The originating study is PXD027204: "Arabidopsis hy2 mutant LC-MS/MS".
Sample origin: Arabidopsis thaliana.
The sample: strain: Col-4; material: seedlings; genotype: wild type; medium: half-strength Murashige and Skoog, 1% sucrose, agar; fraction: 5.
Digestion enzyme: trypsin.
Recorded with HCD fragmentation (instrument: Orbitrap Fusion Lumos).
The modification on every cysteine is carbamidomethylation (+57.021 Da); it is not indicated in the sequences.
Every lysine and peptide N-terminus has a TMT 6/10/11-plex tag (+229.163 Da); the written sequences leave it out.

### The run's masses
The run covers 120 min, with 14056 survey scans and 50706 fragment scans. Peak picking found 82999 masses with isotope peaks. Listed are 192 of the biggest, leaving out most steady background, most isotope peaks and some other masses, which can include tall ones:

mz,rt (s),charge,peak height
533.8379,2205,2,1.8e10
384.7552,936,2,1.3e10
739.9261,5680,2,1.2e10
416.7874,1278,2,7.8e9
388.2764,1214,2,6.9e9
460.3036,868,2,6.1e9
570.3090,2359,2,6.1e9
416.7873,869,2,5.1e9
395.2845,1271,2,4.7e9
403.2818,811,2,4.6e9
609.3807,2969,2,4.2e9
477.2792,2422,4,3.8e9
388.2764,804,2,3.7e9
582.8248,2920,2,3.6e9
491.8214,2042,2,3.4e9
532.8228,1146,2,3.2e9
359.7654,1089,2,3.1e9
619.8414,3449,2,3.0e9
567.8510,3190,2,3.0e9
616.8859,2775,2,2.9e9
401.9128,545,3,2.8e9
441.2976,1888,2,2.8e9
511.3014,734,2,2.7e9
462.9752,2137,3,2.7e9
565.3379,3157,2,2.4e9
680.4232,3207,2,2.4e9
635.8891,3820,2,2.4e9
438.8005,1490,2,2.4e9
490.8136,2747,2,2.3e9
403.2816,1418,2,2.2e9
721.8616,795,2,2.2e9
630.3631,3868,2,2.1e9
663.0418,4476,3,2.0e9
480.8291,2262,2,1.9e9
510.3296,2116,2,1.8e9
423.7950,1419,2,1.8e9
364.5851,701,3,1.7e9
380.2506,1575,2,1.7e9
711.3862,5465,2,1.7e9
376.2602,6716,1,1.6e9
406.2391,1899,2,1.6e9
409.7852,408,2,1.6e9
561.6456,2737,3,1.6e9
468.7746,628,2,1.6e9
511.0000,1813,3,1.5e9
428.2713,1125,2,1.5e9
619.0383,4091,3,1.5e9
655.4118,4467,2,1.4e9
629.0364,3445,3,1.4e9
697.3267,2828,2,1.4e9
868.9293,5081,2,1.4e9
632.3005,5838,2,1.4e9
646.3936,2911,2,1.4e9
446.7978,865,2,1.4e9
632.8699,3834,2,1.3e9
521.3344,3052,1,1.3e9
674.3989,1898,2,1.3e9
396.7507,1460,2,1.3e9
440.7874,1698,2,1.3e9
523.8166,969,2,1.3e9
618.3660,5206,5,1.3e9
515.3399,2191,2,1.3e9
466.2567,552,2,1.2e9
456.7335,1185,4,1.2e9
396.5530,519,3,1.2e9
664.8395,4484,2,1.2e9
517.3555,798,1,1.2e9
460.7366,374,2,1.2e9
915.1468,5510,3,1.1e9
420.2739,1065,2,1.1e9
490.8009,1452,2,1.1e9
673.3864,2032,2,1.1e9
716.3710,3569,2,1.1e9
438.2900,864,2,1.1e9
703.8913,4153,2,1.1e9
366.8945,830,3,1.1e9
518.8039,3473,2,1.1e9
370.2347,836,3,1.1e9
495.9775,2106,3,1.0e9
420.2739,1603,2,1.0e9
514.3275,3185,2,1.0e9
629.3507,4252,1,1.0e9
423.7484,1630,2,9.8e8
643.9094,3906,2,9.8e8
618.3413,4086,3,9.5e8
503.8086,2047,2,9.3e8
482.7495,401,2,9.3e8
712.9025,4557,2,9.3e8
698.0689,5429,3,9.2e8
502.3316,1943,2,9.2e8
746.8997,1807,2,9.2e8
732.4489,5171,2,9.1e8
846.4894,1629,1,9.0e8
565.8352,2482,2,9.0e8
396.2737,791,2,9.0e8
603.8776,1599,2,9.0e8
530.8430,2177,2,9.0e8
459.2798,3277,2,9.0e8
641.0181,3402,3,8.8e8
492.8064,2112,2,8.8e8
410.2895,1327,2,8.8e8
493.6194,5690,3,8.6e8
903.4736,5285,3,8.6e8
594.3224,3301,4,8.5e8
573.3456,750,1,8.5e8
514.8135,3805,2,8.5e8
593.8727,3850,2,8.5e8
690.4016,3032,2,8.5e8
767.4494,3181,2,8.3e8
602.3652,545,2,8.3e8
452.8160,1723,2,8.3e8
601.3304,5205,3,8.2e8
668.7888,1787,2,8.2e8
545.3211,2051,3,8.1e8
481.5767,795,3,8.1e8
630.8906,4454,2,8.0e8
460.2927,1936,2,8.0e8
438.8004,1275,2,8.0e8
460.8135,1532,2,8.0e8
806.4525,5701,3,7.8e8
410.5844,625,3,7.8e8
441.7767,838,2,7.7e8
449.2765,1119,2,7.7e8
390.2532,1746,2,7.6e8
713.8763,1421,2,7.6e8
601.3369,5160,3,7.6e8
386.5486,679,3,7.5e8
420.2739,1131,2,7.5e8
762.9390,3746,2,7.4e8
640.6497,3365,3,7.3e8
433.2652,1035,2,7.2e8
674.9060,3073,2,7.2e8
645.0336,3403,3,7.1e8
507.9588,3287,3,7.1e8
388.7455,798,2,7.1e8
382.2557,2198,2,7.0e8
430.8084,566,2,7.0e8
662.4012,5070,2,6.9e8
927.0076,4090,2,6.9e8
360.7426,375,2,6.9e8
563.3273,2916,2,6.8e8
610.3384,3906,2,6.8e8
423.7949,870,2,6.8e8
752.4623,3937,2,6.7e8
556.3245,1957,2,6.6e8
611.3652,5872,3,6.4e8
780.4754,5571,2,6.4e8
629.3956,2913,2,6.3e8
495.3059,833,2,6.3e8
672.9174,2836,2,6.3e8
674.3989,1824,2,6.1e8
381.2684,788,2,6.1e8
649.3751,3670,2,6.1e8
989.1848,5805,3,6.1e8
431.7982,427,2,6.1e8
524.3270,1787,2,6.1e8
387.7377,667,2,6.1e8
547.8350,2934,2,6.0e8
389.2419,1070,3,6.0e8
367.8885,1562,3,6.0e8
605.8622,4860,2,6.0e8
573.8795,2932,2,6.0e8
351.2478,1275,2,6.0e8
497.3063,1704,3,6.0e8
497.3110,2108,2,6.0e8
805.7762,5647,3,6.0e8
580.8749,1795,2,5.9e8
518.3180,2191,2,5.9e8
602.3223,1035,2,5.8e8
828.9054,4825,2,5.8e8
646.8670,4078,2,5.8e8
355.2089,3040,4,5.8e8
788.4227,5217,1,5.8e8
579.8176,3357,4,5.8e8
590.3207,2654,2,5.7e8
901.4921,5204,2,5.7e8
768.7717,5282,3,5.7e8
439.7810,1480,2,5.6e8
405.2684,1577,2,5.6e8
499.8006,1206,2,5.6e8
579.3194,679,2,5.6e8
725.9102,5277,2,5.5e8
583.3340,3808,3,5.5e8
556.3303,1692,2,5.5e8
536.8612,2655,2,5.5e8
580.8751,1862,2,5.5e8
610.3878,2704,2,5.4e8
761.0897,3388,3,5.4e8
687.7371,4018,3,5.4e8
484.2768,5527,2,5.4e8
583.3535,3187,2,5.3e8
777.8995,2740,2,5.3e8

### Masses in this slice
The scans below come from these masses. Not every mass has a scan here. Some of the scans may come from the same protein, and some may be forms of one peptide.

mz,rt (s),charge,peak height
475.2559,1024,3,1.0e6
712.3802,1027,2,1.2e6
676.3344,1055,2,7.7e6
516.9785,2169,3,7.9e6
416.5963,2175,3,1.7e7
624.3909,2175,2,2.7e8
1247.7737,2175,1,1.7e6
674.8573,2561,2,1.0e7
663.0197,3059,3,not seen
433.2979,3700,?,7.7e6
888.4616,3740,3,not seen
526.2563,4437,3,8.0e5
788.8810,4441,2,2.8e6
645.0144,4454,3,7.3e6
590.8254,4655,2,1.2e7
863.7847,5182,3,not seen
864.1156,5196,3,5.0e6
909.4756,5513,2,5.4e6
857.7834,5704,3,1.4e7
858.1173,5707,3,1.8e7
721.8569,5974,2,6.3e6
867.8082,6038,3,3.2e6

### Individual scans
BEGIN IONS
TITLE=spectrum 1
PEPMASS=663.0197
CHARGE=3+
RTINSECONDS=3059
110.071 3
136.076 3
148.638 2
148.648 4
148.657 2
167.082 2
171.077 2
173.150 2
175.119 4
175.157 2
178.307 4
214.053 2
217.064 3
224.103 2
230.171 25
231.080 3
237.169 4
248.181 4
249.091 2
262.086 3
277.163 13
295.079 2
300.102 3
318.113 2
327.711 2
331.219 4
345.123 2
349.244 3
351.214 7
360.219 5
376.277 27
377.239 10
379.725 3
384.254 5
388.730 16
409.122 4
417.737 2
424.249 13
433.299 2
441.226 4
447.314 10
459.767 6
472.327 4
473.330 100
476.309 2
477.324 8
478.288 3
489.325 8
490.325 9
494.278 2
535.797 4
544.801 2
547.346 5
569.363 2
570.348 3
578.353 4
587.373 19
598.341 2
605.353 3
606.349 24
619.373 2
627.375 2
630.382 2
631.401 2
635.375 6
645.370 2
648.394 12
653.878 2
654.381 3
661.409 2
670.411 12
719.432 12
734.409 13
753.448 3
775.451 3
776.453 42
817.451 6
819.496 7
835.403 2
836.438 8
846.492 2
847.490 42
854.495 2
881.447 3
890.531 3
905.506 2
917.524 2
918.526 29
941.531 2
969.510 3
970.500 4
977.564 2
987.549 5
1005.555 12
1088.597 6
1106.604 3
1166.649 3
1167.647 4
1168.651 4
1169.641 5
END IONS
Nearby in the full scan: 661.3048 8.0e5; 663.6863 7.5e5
Top candidate: FIGTAGAASTM[+15.9949]M[+15.9949]NPK [0.99]
Protein: Heat shock 70 kDa protein 14 (HSP70-14, Q9S7C0) (or a close relative)
Assignments:
whole tag	230.171
int(TM[+15.9949]-H2O)	231.080
y(2)²⁺	237.169
int(TM[+15.9949])	249.091
int(M[+15.9949]N)	262.086
int(M[+15.9949]M[+15.9949])	295.079
a(1)	349.244
y(1)	376.277
b(1)	377.239
int(M[+15.9949]M[+15.9949]N)	409.122
y(5)²⁺	441.226
y(2)	473.330
b(2)	490.325
b(3)	547.346
y(3)-H2O	569.363
y(3)-NH3	570.348
y(3)	587.373
b(4)-H2O	630.382
b(4)	648.394
y(4)-CH4SO	670.411
b(5)	719.432
y(4)	734.409
b(6)	776.453
y(5)-CH4SO	817.451
a(7)	819.496
b(7)	847.490
y(5)	881.447
a(8)	890.531
b(8)	918.526
a(9)	977.564
b(9)-H2O	987.549
b(9)	1005.555
b(10)-H2O	1088.597
b(10)	1106.604

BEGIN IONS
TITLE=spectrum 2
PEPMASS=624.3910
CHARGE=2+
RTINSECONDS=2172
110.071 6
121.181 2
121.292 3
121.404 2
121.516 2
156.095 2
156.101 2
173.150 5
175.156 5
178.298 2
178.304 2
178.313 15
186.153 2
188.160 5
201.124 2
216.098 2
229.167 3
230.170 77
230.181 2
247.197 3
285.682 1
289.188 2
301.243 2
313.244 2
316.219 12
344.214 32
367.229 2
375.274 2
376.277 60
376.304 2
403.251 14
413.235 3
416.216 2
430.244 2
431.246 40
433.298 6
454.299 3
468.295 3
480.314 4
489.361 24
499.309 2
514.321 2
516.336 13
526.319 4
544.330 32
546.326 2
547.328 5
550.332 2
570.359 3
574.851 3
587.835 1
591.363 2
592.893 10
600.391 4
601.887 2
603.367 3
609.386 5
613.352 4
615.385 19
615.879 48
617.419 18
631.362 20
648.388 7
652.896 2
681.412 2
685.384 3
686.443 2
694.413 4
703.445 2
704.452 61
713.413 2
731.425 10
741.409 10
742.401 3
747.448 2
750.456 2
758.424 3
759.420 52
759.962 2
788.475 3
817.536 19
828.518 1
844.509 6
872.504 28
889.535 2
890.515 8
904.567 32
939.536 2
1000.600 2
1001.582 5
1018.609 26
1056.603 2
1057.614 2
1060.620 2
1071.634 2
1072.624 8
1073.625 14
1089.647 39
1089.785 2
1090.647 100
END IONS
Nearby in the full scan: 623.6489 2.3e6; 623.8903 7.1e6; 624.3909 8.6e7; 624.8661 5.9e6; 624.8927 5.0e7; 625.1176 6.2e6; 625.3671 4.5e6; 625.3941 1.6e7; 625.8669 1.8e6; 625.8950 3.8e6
Top candidate: NSISQIK [0.99]
Protein: Heat shock 70 kDa protein 14 (HSP70-14, Q9S7C0) (or a close relative)
Assignments:
int(SI)	201.124
int(SQ)	216.098
whole tag	230.170
a(1)	316.219
b(1)	344.214
y(1)	376.277
a(2)	403.251
b(2)-H2O	413.235
int(SISQ)	416.216
b(2)	431.246
y(2)	489.361
a(3)	516.336
b(3)-H2O	526.319
b(3)	544.330
y(3)-NH3	600.391
a(4)	603.367
b(4)-H2O	613.352
precursor-H2O²⁺	615.385
precursor-NH3²⁺	615.879
y(3)	617.419
b(4)	631.362
y(4)-H2O	686.443
y(4)	704.452
a(5)	731.425
b(5)-H2O	741.409
b(5)-NH3	742.401
b(5)	759.420
y(5)	817.536
a(6)	844.509
b(6)	872.504
y(6)	904.567

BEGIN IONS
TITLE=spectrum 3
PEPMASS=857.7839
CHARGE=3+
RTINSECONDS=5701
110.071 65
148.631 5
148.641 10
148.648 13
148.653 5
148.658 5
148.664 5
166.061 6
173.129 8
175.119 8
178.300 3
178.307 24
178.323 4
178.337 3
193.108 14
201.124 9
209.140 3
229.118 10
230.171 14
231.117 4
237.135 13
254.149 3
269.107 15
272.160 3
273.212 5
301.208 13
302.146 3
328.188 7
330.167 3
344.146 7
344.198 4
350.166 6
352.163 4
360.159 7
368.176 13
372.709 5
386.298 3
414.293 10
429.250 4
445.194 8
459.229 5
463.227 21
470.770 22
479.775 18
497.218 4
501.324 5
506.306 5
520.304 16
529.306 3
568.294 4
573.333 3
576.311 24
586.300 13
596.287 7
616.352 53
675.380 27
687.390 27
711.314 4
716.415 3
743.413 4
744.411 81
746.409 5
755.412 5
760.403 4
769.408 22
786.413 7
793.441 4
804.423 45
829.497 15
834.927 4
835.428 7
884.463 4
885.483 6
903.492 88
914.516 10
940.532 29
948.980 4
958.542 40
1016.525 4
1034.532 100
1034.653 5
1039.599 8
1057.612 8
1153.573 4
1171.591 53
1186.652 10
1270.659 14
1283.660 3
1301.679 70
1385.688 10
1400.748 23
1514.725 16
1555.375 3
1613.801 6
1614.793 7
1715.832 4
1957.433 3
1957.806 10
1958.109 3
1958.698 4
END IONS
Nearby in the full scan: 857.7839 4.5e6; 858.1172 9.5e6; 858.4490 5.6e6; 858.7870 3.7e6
Top candidate: ALSDAGLTVEDVHMVEVIGSGSR [0.99]
Protein: Heat shock 70 kDa protein 14 (HSP70-14, Q9S7C0)
Assignments:
imm H	110.071
int(LS-CO)	173.129
y(1)	175.119
int(LS)	201.124
int(VH-CO)	209.140
int(VE)	229.118
whole tag	230.171
int(MV)	231.117
int(VH)	237.135
int(GLT-H2O)	254.149
int(HM)	269.107
int(GLT)	272.160
a(1)	273.212
b(1)	301.208
y(3)-NH3	302.146
int(VEV)	328.188
int(TVE)	330.167
int(VED)	344.146
int(DVH)	352.163
int(MVE)	360.159
int(VHM)	368.176
a(2)	386.298
b(2)	414.293
int(TVED)	445.194
int(MVEV)	459.229
y(5)	463.227
int(HMVE)	497.218
b(3)	501.324
y(6)	576.311
y(11)²⁺	586.300
b(4)	616.352
y(7)	675.380
b(5)	687.390
a(6)	716.415
b(6)	744.411
b(13)-H2O²⁺	760.403
b(13)²⁺	769.408
y(8)-H2O	786.413
y(8)	804.423
b(14)²⁺	834.927
b(14)²⁺ iso1	835.428
b(15)²⁺	884.463
y(9)-H2O	885.483
y(9)	903.492
b(8)-H2O	940.532
b(16)²⁺	948.980
b(8)	958.542
y(10)-H2O	1016.525
y(10)	1034.532
b(9)-H2O	1039.599
b(9)	1057.612
y(11)-H2O	1153.573
y(11)	1171.591
b(10)	1186.652
y(12)	1270.659
b(11)-H2O	1283.660
b(11)	1301.679
y(13)	1385.688
b(12)	1400.748
y(14)	1514.725
y(15)	1613.801
y(15) iso1	1614.793

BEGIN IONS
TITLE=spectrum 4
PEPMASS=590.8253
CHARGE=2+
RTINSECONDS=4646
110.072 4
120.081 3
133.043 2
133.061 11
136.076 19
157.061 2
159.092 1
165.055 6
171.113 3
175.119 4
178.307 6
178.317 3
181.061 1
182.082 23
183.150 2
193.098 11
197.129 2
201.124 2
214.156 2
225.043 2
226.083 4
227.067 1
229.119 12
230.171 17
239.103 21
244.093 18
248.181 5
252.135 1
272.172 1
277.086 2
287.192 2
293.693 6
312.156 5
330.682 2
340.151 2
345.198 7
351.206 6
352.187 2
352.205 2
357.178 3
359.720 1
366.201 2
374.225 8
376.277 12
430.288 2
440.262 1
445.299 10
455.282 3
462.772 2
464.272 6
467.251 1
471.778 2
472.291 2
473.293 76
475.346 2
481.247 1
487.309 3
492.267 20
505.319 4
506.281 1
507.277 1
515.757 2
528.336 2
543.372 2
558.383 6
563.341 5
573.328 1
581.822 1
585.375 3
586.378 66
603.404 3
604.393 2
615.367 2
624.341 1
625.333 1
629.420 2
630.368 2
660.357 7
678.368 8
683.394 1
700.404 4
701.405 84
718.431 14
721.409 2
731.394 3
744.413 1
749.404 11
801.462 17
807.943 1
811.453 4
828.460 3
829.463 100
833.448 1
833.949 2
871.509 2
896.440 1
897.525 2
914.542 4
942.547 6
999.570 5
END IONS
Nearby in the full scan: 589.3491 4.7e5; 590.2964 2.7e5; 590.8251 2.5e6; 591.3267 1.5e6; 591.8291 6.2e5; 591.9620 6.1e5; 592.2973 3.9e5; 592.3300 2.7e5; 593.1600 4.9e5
Top candidate: GSVIDQLGY [0.99]
Protein: Heat shock 70 kDa protein 14 (HSP70-14, Q9S7C0) (or a close relative)
Assignments:
imm Y	136.076
int(LG)	171.113
y(1)	182.082
int(ID-CO)	201.124
int(ID)	229.119
whole tag	230.171
y(2)	239.103
int(DQ)	244.093
b(1)	287.192
y(3)	352.187
int(IDQ)	357.178
b(2)	374.225
a(3)	445.299
b(3)-H2O	455.282
b(3)	473.293
a(4)	558.383
precursor-H2O²⁺	581.822
b(4)	586.378
b(5)-H2O	683.394
b(5)	701.405
b(6)-H2O	811.453
b(6)	829.463
b(7)	942.547
b(8)	999.570

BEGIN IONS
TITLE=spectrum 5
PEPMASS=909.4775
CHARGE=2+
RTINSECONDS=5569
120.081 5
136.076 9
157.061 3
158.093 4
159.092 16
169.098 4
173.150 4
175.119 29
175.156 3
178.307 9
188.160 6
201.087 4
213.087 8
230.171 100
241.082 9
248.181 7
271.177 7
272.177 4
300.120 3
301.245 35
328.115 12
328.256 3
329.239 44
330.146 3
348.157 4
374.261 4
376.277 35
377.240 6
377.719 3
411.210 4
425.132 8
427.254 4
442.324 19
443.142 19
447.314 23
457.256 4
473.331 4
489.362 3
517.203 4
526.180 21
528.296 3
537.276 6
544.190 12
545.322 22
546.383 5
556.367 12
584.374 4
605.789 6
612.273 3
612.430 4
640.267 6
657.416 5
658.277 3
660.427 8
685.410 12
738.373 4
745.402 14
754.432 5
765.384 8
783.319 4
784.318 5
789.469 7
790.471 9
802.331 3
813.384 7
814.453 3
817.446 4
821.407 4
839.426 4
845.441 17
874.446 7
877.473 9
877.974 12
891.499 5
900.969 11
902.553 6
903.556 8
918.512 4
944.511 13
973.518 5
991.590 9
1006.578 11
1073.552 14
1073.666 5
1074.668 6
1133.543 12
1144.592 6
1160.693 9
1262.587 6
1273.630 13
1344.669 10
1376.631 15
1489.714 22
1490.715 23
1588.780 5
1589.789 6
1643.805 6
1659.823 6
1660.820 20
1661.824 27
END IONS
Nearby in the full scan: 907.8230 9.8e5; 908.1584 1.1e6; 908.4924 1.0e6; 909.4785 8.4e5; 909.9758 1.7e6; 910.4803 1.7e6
Top candidate: VLNECVEAEAWLR [0.99]
Protein: Heat shock 70 kDa protein 14 (HSP70-14, Q9S7C0) (or a close relative)
Assignments:
y(1)-NH3	158.093
imm W	159.092
y(1)	175.119
whole tag	230.171
y(2)-NH3	271.177
a(1)	301.245
b(1)	329.239
b(2)	442.324
y(3)-NH3	457.256
y(4)-NH3	528.296
y(4)	545.322
b(3)	556.367
a(4)	657.416
b(4)	685.410
y(6)	745.402
a(5)	817.446
b(5)	845.441
y(7)	874.446
precursor-NH3²⁺	900.969
b(6)	944.511
y(8)	973.518
b(7)	1073.552
y(9)	1133.543
b(8)	1144.592
y(10)	1262.587
b(9)	1273.630
b(10)	1344.669
y(11)	1376.631
y(12)	1489.714
y(12) iso1	1490.715

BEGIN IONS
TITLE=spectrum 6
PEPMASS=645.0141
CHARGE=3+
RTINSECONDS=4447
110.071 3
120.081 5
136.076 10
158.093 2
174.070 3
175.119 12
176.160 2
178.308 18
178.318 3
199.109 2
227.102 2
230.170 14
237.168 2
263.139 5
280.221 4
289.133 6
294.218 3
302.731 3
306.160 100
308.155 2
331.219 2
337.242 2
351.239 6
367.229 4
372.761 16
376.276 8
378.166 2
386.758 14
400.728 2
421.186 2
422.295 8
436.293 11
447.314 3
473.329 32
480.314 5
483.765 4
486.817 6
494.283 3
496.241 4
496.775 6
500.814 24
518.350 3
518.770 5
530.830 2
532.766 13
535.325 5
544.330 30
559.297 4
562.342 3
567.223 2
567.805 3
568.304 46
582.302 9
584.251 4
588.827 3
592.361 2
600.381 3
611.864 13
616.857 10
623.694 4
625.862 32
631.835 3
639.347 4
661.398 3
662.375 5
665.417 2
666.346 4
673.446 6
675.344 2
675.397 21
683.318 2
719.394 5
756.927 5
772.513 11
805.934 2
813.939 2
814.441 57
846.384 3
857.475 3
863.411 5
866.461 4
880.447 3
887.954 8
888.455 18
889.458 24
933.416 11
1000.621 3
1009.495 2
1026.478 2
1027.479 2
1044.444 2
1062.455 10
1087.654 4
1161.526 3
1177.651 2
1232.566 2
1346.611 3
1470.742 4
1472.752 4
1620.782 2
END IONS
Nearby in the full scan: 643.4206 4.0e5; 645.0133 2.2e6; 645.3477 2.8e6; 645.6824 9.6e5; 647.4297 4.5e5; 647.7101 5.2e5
Top candidate: KNAVESYVYDMR [0.99]
Protein: Heat shock 70 kDa protein 14 (HSP70-14, Q9S7C0) (or a close relative)
Assignments:
imm Y	136.076
y(1)-NH3	158.093
y(1)	175.119
whole tag	230.170
int(YV)	263.139
y(2)-NH3	289.133
b(1)²⁺	294.218
y(2)	306.160
b(2)²⁺	351.239
int(VYD)	378.166
b(3)²⁺	386.758
y(3)	421.186
b(4)²⁺	436.293
b(5)²⁺	500.814
b(6)-H2O²⁺	535.325
b(6)²⁺	544.330
y(4)-NH3	567.223
y(4)	584.251
b(7)-H2O²⁺	616.857
b(7)²⁺	625.862
b(8)²⁺	675.397
y(5)	683.318
b(9)²⁺	756.927
b(3)	772.513
b(10)-NH3²⁺	805.934
b(10)²⁺	814.441
y(6)	846.384
y(7)	933.416
b(5)	1000.621
y(8)-H2O	1044.444
y(8)	1062.455
b(6)	1087.654
y(9)	1161.526
y(10)	1232.566
y(11)	1346.611

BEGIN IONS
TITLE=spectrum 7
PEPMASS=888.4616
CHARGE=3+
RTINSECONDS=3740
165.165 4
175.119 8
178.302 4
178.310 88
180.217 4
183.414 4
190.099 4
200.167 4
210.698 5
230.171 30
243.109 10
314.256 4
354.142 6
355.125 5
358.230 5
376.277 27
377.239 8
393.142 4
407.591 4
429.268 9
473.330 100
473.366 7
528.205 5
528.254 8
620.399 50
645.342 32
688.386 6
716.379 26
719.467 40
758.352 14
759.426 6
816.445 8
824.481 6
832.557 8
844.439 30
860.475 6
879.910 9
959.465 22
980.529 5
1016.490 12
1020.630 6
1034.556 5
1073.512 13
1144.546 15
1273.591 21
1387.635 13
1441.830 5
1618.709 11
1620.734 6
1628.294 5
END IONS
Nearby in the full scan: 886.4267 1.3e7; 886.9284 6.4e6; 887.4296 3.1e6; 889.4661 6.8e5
Top candidate: GAASEAQN[+0.9840]GGAENQQSTIVFPK [0.99]
Protein: Heat shock 70 kDa protein 14 (HSP70-14, Q9S7C0)
Assignments:
whole tag	230.171
int(NQ)	243.109
b(2)	358.230
y(1)	376.277
b(3)	429.268
y(2)	473.330
y(3)	620.399
b(5)	645.342
a(6)	688.386
b(6)	716.379
y(4)	719.467
a(7)	816.445
y(5)	832.557
b(7)	844.439
b(8)	959.465
b(9)	1016.490
y(7)	1020.630
b(10)	1073.512
b(11)	1144.546
b(12)	1273.591
b(13)	1387.635

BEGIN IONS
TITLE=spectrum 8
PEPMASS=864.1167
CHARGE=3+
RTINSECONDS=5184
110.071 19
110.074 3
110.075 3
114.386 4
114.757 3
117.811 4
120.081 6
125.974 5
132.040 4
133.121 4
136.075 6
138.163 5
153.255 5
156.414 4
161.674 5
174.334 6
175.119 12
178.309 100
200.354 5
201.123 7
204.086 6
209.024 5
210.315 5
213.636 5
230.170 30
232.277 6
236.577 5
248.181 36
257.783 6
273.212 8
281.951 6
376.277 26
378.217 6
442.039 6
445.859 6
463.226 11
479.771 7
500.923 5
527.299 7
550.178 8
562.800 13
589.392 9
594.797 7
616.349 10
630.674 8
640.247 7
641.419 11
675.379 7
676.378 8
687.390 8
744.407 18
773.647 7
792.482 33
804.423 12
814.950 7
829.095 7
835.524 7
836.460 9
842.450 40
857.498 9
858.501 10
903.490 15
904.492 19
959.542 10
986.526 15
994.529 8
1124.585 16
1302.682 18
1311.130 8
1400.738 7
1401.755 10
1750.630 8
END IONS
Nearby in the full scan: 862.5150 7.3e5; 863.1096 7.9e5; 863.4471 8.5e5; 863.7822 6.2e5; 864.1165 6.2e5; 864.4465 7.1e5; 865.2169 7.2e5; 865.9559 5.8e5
Top candidate: ALSDAGLTVEDVHM[+15.9949]VEVIGSGSR with an M+3 precursor [0.85] / ALSDAGLTVEDVH[+15.9949]MVEVIGSGSR with an M+3 precursor [0.05]
Localization is not certain.
Protein: Heat shock 70 kDa protein 14 (HSP70-14, Q9S7C0)
Assignments (first sequence):
imm H	110.071
y(1)	175.119
whole tag	230.170
a(1)	273.212
y(5)	463.226
b(4)	616.349
y(7)	675.379
y(7) iso1	676.378
b(5)	687.390
b(6)	744.407
y(8)	804.423
b(7)	857.498
b(7) iso1	858.501
y(9)	903.490
y(9) iso1	904.492
y(10)-CH4SO	986.526
b(12)	1400.738

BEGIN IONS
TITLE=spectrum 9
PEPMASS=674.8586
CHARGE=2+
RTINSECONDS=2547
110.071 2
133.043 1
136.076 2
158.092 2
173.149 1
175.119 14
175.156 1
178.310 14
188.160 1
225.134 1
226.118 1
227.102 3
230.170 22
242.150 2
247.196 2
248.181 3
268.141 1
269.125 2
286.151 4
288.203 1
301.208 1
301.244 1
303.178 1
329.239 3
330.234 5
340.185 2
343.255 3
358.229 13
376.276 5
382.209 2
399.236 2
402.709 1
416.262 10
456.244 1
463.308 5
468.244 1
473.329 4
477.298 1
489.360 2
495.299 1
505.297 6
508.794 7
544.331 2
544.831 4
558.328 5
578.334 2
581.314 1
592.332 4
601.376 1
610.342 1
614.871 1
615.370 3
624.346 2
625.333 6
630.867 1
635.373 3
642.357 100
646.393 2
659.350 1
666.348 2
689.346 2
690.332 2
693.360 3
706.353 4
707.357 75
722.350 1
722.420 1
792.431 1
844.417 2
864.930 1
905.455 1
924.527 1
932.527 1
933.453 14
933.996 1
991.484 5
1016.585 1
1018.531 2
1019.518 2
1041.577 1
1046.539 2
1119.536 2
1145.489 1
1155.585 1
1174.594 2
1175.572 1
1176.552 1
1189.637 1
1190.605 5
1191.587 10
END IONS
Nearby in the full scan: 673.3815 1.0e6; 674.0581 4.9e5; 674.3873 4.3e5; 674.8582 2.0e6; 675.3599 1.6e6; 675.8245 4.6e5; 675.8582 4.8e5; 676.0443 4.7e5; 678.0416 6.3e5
Top candidate: QFSDPELQR [0.99]
Protein: Heat shock 70 kDa protein 14 (HSP70-14, Q9S7C0) (or a close relative)
Assignments:
y(1)-NH3	158.092
y(1)	175.119
int(PE)	227.102
whole tag	230.170
int(LQ)	242.150
y(2)-NH3	286.151
y(2)	303.178
a(1)	330.234
int(PEL)	340.185
b(1)	358.229
y(3)-NH3	399.236
y(3)	416.262
int(PELQ)	468.244
a(2)	477.298
b(2)	505.297
b(3)	592.332
y(5)-H2O	624.346
y(5)-NH3	625.333
y(5)	642.357
precursor-NH3²⁺	666.348
b(4)-H2O	689.346
b(4)-NH3	690.332
b(4)	707.357
y(7)	844.417
a(6)	905.455
b(6)	933.453
y(8)	991.484
b(7)	1046.539
b(8)	1174.594

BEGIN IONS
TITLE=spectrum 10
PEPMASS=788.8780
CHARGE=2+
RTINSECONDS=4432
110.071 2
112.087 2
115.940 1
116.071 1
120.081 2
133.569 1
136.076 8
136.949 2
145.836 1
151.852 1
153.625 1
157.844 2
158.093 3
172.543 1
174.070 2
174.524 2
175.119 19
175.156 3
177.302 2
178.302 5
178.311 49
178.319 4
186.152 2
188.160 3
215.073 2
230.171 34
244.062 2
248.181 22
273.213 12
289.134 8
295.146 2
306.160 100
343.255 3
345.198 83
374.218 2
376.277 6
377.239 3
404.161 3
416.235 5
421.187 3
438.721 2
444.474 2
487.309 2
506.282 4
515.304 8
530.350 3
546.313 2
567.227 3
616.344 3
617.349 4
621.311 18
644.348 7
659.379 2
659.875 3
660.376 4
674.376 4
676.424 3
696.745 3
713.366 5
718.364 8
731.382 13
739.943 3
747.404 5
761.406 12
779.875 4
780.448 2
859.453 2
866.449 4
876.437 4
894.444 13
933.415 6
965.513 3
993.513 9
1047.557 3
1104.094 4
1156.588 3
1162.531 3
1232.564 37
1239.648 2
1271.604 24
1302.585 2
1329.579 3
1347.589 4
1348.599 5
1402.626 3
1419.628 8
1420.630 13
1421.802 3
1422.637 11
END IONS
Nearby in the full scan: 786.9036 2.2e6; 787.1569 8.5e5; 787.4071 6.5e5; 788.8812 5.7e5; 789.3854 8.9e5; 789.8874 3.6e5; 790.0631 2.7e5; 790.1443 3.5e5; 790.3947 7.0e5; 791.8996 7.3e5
Compared with scan 6, this peptide measures about 356.28 Da lighter. The peaks in common include that scan's y(1), y(2), y(3), y(7) and y(10). Shifted by that mass: scan 6's b(3) to 416.235 (b(2) here), b(5) to 644.348 (b(4) here), b(6) to 731.382 (b(5) here).
Top candidate: N[+0.9840]AVESYVYDMR [0.99]
Protein: Heat shock 70 kDa protein 14 (HSP70-14, Q9S7C0) (or a close relative)
Assignments:
imm R-NH3	112.087
imm Y	136.076
y(1)-NH3	158.093
y(1)	175.119
whole tag	230.171
y(2)-NH3	289.134
y(2)	306.160
b(1)	345.198
y(3)-NH3	404.161
b(2)	416.235
y(3)	421.187
a(3)	487.309
b(3)	515.304
y(4)-NH3	567.227
b(4)	644.348
b(5)-H2O	713.366
b(5)	731.382
precursor-H2O²⁺	779.875
a(6)	866.449
b(6)-H2O	876.437
b(6)	894.444
y(7)	933.415
a(7)	965.513
b(7)	993.513
y(10)	1232.564
b(9)	1271.604

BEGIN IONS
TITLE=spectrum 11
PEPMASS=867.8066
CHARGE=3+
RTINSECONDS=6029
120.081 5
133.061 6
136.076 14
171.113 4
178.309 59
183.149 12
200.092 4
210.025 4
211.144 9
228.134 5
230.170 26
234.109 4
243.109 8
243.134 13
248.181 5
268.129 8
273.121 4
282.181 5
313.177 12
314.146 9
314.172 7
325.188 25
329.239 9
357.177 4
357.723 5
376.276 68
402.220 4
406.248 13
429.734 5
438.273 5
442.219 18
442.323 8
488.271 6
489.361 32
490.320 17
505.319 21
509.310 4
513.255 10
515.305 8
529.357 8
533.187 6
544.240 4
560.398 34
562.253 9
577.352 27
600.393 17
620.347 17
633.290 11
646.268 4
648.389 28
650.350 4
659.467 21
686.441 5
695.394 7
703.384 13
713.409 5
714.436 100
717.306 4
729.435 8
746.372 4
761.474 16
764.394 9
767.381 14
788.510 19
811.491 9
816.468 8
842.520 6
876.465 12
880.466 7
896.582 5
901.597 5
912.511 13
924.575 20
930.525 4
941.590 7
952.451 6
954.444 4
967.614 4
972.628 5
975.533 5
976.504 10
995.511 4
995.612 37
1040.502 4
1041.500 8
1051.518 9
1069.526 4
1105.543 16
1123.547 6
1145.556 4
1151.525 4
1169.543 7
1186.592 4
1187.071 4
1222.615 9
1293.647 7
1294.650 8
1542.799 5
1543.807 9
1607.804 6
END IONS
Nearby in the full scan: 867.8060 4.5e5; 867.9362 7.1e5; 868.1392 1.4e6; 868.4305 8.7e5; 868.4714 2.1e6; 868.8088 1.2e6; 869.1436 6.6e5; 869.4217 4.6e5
Top candidate: VLSANPLAPLNIECLM[+15.9949]DEK [0.99]
Protein: Heat shock 70 kDa protein 14 (HSP70-14, Q9S7C0)
Assignments:
whole tag	230.170
int(SAN)	273.121
int(PLA)	282.181
int(NPL)	325.188
b(1)	329.239
int(NIE)	357.177
y(1)	376.276
int(PLNI)	438.273
b(2)	442.323
y(2)	505.319
b(3)	529.357
b(4)	600.393
y(3)	620.347
a(5)	686.441
y(4)-CH4SO	703.384
b(5)	714.436
y(10)-H2O²⁺	746.372
y(4)	767.381
b(6)	811.491
y(5)-CH4SO	816.468
y(5)	880.466
a(7)	896.582
b(7)	924.575
a(8)	967.614
y(6)-CH4SO	976.504
b(8)	995.612
y(6)	1040.502
y(7)-CH4SO	1105.543
y(7)-H2O	1151.525
y(7)	1169.543
y(11)-CH4SO	1542.799
y(11)-CH4SO iso1	1543.807

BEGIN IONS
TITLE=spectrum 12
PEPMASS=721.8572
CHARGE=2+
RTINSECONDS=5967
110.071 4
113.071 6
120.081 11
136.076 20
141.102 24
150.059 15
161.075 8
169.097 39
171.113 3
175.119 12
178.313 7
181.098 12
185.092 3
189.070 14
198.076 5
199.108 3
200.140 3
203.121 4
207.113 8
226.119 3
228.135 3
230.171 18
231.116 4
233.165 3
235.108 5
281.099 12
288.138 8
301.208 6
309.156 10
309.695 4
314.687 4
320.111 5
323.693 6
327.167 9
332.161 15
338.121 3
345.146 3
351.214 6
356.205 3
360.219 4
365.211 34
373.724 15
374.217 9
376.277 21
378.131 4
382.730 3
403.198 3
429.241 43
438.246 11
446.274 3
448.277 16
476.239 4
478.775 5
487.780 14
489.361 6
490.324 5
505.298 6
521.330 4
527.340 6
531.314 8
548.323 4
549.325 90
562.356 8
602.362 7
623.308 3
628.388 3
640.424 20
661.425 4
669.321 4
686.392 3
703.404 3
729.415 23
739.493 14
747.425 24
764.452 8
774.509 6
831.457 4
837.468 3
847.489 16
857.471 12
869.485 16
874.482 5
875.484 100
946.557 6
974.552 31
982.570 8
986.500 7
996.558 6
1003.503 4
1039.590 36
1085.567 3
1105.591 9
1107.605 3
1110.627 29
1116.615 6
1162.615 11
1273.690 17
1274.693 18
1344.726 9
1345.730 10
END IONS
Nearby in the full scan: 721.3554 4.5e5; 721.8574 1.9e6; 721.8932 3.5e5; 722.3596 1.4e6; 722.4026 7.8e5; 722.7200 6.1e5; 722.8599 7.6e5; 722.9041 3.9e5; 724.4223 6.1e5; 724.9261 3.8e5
Top candidate: AFTPTQVMGMM [0.99]
Protein: Heat shock 70 kDa protein 14 (HSP70-14, Q9S7C0) (or a close relative)
Assignments:
imm F	120.081
y(1)	150.059
whole tag	230.171
y(2)	281.099
int(VMG)	288.138
b(1)	301.208
int(PTQ-H2O)	309.156
y(3)-H2O	320.111
int(PTQ)	327.167
y(3)	338.121
b(2)	448.277
a(3)	521.330
b(3)-H2O	531.314
b(3)	549.325
b(5)-H2O	729.415
b(5)	747.425
a(6)	847.489
b(6)-H2O	857.471
b(6)	875.484
a(7)	946.557
b(7)	974.552
b(8)	1105.591
b(9)	1162.615

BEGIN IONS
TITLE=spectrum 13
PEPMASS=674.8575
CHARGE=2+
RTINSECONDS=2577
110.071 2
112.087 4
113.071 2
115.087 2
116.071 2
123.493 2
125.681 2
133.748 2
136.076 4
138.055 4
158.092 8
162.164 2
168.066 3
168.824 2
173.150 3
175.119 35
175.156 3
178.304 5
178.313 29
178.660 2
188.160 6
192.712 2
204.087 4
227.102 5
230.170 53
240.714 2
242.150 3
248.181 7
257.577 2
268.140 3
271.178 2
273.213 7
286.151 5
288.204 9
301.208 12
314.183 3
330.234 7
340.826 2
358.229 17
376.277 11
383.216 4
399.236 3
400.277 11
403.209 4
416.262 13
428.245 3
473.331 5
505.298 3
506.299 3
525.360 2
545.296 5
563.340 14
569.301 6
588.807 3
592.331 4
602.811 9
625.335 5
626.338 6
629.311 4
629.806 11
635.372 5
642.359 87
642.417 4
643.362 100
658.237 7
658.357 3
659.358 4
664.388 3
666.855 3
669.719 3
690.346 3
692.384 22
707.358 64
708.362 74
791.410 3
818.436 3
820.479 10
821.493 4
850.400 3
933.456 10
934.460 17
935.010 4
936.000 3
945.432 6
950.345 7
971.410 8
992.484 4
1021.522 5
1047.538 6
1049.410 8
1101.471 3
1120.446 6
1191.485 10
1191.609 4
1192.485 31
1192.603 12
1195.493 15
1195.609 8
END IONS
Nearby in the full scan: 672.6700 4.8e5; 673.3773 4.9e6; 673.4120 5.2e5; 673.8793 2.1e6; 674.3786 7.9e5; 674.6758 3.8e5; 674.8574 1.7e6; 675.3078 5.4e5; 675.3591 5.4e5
The same precursor as scan 9. Shared peaks include that scan's b(1), b(2), b(3), b(4), b(6), y(1), y(3) and y(5).
Top candidate: QFSDPELQR [0.99]
Protein: Heat shock 70 kDa protein 14 (HSP70-14, Q9S7C0) (or a close relative)
Assignments:
imm R-NH3	112.087
y(1)-NH3	158.092
y(1)	175.119
whole tag	230.170
y(2)-NH3	286.151
a(1)	330.234
b(1)	358.229
y(3)-NH3	399.236
y(3)	416.262
b(2)	505.298
b(3)	592.331
y(5)-NH3	625.335
y(5)	642.359
b(4)	707.358
b(6)	933.456

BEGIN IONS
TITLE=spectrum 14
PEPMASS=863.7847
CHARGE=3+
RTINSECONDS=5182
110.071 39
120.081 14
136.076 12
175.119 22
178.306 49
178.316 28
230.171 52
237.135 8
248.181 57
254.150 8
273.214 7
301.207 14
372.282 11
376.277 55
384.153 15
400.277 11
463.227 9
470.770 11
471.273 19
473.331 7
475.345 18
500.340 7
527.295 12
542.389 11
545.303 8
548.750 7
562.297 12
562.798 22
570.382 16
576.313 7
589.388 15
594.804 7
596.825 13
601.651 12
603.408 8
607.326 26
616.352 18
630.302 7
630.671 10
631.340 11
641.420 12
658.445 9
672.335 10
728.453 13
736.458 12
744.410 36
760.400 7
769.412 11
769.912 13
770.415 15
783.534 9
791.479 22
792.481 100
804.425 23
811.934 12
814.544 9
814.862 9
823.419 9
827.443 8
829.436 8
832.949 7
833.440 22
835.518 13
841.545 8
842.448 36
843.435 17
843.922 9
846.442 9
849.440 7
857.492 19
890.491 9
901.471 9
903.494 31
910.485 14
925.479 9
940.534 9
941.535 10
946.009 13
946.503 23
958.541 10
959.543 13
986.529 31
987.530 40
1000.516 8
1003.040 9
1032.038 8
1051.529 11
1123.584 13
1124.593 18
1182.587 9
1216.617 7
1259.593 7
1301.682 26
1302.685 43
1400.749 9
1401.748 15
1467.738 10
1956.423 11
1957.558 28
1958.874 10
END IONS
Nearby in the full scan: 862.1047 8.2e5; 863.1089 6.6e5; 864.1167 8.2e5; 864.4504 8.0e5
Top candidate: ALSDAGLTVEDVHM[+15.9949]VEVIGSGSR with an M+2 precursor [0.98]
Protein: Heat shock 70 kDa protein 14 (HSP70-14, Q9S7C0)
Assignments:
imm H	110.071
y(1)	175.119
whole tag	230.171
a(1)	273.214
b(1)	301.207
y(5)	463.227
a(3)	473.331
y(6)	576.313
b(4)	616.352
b(6)	744.410
b(13)-H2O²⁺	760.400
b(13)²⁺	769.412
b(13)²⁺ iso1	769.912
b(13)²⁺ iso2	770.415
y(8)	804.425
b(7)	857.492
y(9)	903.494
b(8)-H2O	940.534
b(8)-H2O iso1	941.535
b(8)	958.541
b(8) iso1	959.543
y(10)-CH4SO	986.529
y(10)-CH4SO iso1	987.530
y(11)-CH4SO	1123.584
y(11)-CH4SO iso1	1124.593
b(11)	1301.682
b(11) iso1	1302.685
b(12)	1400.749
b(12) iso1	1401.748

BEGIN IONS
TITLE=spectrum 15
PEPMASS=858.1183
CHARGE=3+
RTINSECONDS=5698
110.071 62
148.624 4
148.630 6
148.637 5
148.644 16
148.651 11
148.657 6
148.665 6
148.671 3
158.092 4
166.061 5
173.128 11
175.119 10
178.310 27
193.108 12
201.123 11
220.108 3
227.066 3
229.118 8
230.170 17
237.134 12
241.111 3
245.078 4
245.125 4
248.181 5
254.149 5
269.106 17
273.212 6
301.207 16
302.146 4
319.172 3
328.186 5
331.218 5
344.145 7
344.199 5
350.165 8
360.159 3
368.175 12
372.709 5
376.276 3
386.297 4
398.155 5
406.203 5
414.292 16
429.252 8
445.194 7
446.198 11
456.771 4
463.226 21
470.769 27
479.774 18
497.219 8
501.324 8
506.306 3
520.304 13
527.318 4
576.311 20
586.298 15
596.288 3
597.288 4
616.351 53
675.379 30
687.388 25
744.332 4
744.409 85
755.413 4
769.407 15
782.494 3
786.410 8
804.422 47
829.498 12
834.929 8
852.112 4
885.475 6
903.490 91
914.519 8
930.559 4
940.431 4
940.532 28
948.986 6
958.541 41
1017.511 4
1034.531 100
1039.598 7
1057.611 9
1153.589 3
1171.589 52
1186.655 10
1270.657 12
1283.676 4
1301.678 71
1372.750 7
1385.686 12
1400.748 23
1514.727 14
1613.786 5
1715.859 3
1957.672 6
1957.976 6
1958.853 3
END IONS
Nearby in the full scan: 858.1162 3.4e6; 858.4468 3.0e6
Top candidate: ALSDAGLTVEDVHMVEVIGSGSR with an M+1 precursor [0.99]
Protein: Heat shock 70 kDa protein 14 (HSP70-14, Q9S7C0)
Assignments:
imm H	110.071
y(1)-NH3	158.092
int(LS-CO)	173.128
y(1)	175.119
int(LS)	201.123
int(ED-H2O)	227.066
int(VE)	229.118
whole tag	230.170
int(VH)	237.134
int(HM-CO)	241.111
int(ED)	245.078
y(2)-NH3	245.125
int(HM)	269.106
a(1)	273.212
b(1)	301.207
y(3)-NH3	302.146
y(3)	319.172
int(VEV)	328.186
int(VED)	344.145
int(MVE)	360.159
int(VHM)	368.175
a(2)	386.297
y(4)	406.203
b(2)	414.292
int(TVED)	445.194
y(5)-NH3	446.198
y(5)	463.226
int(HMVE)	497.219
b(3)	501.324
y(6)	576.311
y(11)²⁺	586.298
b(4)	616.351
y(7)	675.379
b(5)	687.388
b(6)	744.409
b(13)²⁺	769.407
y(8)-H2O	786.410
y(8)	804.422
b(14)²⁺	834.929
precursor-NH3³⁺	852.112
y(9)-H2O	885.475
y(9)	903.490
b(8)-H2O	940.532
b(16)²⁺	948.986
b(8)	958.541
y(10)-NH3	1017.511
y(10)	1034.531
b(9)-H2O	1039.598
b(9)	1057.611
y(11)-H2O	1153.589
y(11)	1171.589
b(10)	1186.655
y(12)	1270.657
b(11)-H2O	1283.676
b(11)	1301.678
a(12)	1372.750
y(13)	1385.686
b(12)	1400.748
y(14)	1514.727
y(15)	1613.786

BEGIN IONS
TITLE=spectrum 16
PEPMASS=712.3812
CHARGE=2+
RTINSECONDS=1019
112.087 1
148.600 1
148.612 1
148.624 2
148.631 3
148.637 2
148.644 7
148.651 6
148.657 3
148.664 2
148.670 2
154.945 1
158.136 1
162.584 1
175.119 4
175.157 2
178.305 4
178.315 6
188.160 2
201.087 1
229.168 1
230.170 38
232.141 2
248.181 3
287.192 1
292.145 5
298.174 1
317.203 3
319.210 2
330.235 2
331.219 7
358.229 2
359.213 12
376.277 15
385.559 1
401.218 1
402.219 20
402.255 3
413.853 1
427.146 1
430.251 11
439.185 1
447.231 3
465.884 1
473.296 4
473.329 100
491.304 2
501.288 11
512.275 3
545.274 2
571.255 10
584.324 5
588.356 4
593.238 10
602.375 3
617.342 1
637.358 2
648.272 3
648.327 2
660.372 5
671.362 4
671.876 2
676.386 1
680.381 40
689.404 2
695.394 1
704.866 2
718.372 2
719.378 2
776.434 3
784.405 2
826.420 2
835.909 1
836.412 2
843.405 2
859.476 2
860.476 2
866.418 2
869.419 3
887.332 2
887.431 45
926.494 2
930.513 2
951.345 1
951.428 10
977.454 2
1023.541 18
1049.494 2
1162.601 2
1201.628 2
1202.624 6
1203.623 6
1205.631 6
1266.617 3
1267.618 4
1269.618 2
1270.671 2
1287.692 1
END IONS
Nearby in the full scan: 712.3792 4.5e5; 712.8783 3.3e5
Top candidate: EAAM[+15.9949]STDPK [0.99]
Protein: Heat shock 70 kDa protein 14 (HSP70-14, Q9S7C0)
Assignments:
whole tag	230.170
a(1)	331.219
b(1)	359.213
y(1)	376.277
a(2)	402.255
b(2)	430.251
a(3)	473.296
y(2)	473.329
b(3)	501.288
b(4)-CH4SO	584.324
y(3)	588.356
b(4)	648.327
b(5)-CH4SO	671.362
precursor-CH4SO²⁺	680.381
y(4)	689.404
y(5)	776.434
y(6)-CH4SO	859.476
b(7)-CH4SO	887.431
y(7)-CH4SO	930.513
b(7)	951.428

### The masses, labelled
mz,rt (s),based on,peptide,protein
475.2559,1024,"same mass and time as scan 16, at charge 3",EAAM[+15.9949]STDPK,HSP70-14
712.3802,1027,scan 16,EAAM[+15.9949]STDPK,HSP70-14
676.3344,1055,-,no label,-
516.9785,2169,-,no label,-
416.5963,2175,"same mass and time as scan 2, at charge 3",NSISQIK,HSP70-14 (or a close relative)
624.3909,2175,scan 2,NSISQIK,HSP70-14 (or a close relative)
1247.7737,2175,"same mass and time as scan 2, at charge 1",NSISQIK,HSP70-14 (or a close relative)
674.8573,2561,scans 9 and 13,QFSDPELQR,HSP70-14 (or a close relative)
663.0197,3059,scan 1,FIGTAGAASTM[+15.9949]M[+15.9949]NPK,HSP70-14 (or a close relative)
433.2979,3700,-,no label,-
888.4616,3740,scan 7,GAASEAQN[+0.9840]GGAENQQSTIVFPK,HSP70-14
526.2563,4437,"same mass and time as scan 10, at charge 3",N[+0.9840]AVESYVYDMR,HSP70-14 (or a close relative)
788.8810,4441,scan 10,N[+0.9840]AVESYVYDMR,HSP70-14 (or a close relative)
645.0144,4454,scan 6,KNAVESYVYDMR,HSP70-14 (or a close relative)
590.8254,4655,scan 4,GSVIDQLGY,HSP70-14 (or a close relative)
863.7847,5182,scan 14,ALSDAGLTVEDVHM[+15.9949]VEVIGSGSR with an M+2 precursor,HSP70-14
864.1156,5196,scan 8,ALSDAGLTVEDVHM[+15.9949]VEVIGSGSR with an M+3 precursor (site uncertain),HSP70-14
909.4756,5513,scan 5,VLNECVEAEAWLR,HSP70-14 (or a close relative)
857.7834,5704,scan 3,ALSDAGLTVEDVHMVEVIGSGSR,HSP70-14
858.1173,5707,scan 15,ALSDAGLTVEDVHMVEVIGSGSR with an M+1 precursor,HSP70-14
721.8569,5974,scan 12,AFTPTQVMGMM,HSP70-14 (or a close relative)
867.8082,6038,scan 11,VLSANPLAPLNIECLM[+15.9949]DEK,HSP70-14

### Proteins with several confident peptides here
- Scans 1, 2, 3, 4, 5, 6, 7, 8, 9, 10, 11, 12, 13, 14, 15 and 16: 12 peptides of Heat shock 70 kDa protein 14 (HSP70-14, Q9S7C0). These scans cover residues 47-68, 74-82, 111-121, 274-292, 321-343, 405-426, 623-634, 701-709, 716-724 and 736-748 of its 831 residues. 8 of the peptides could also come from a close relative.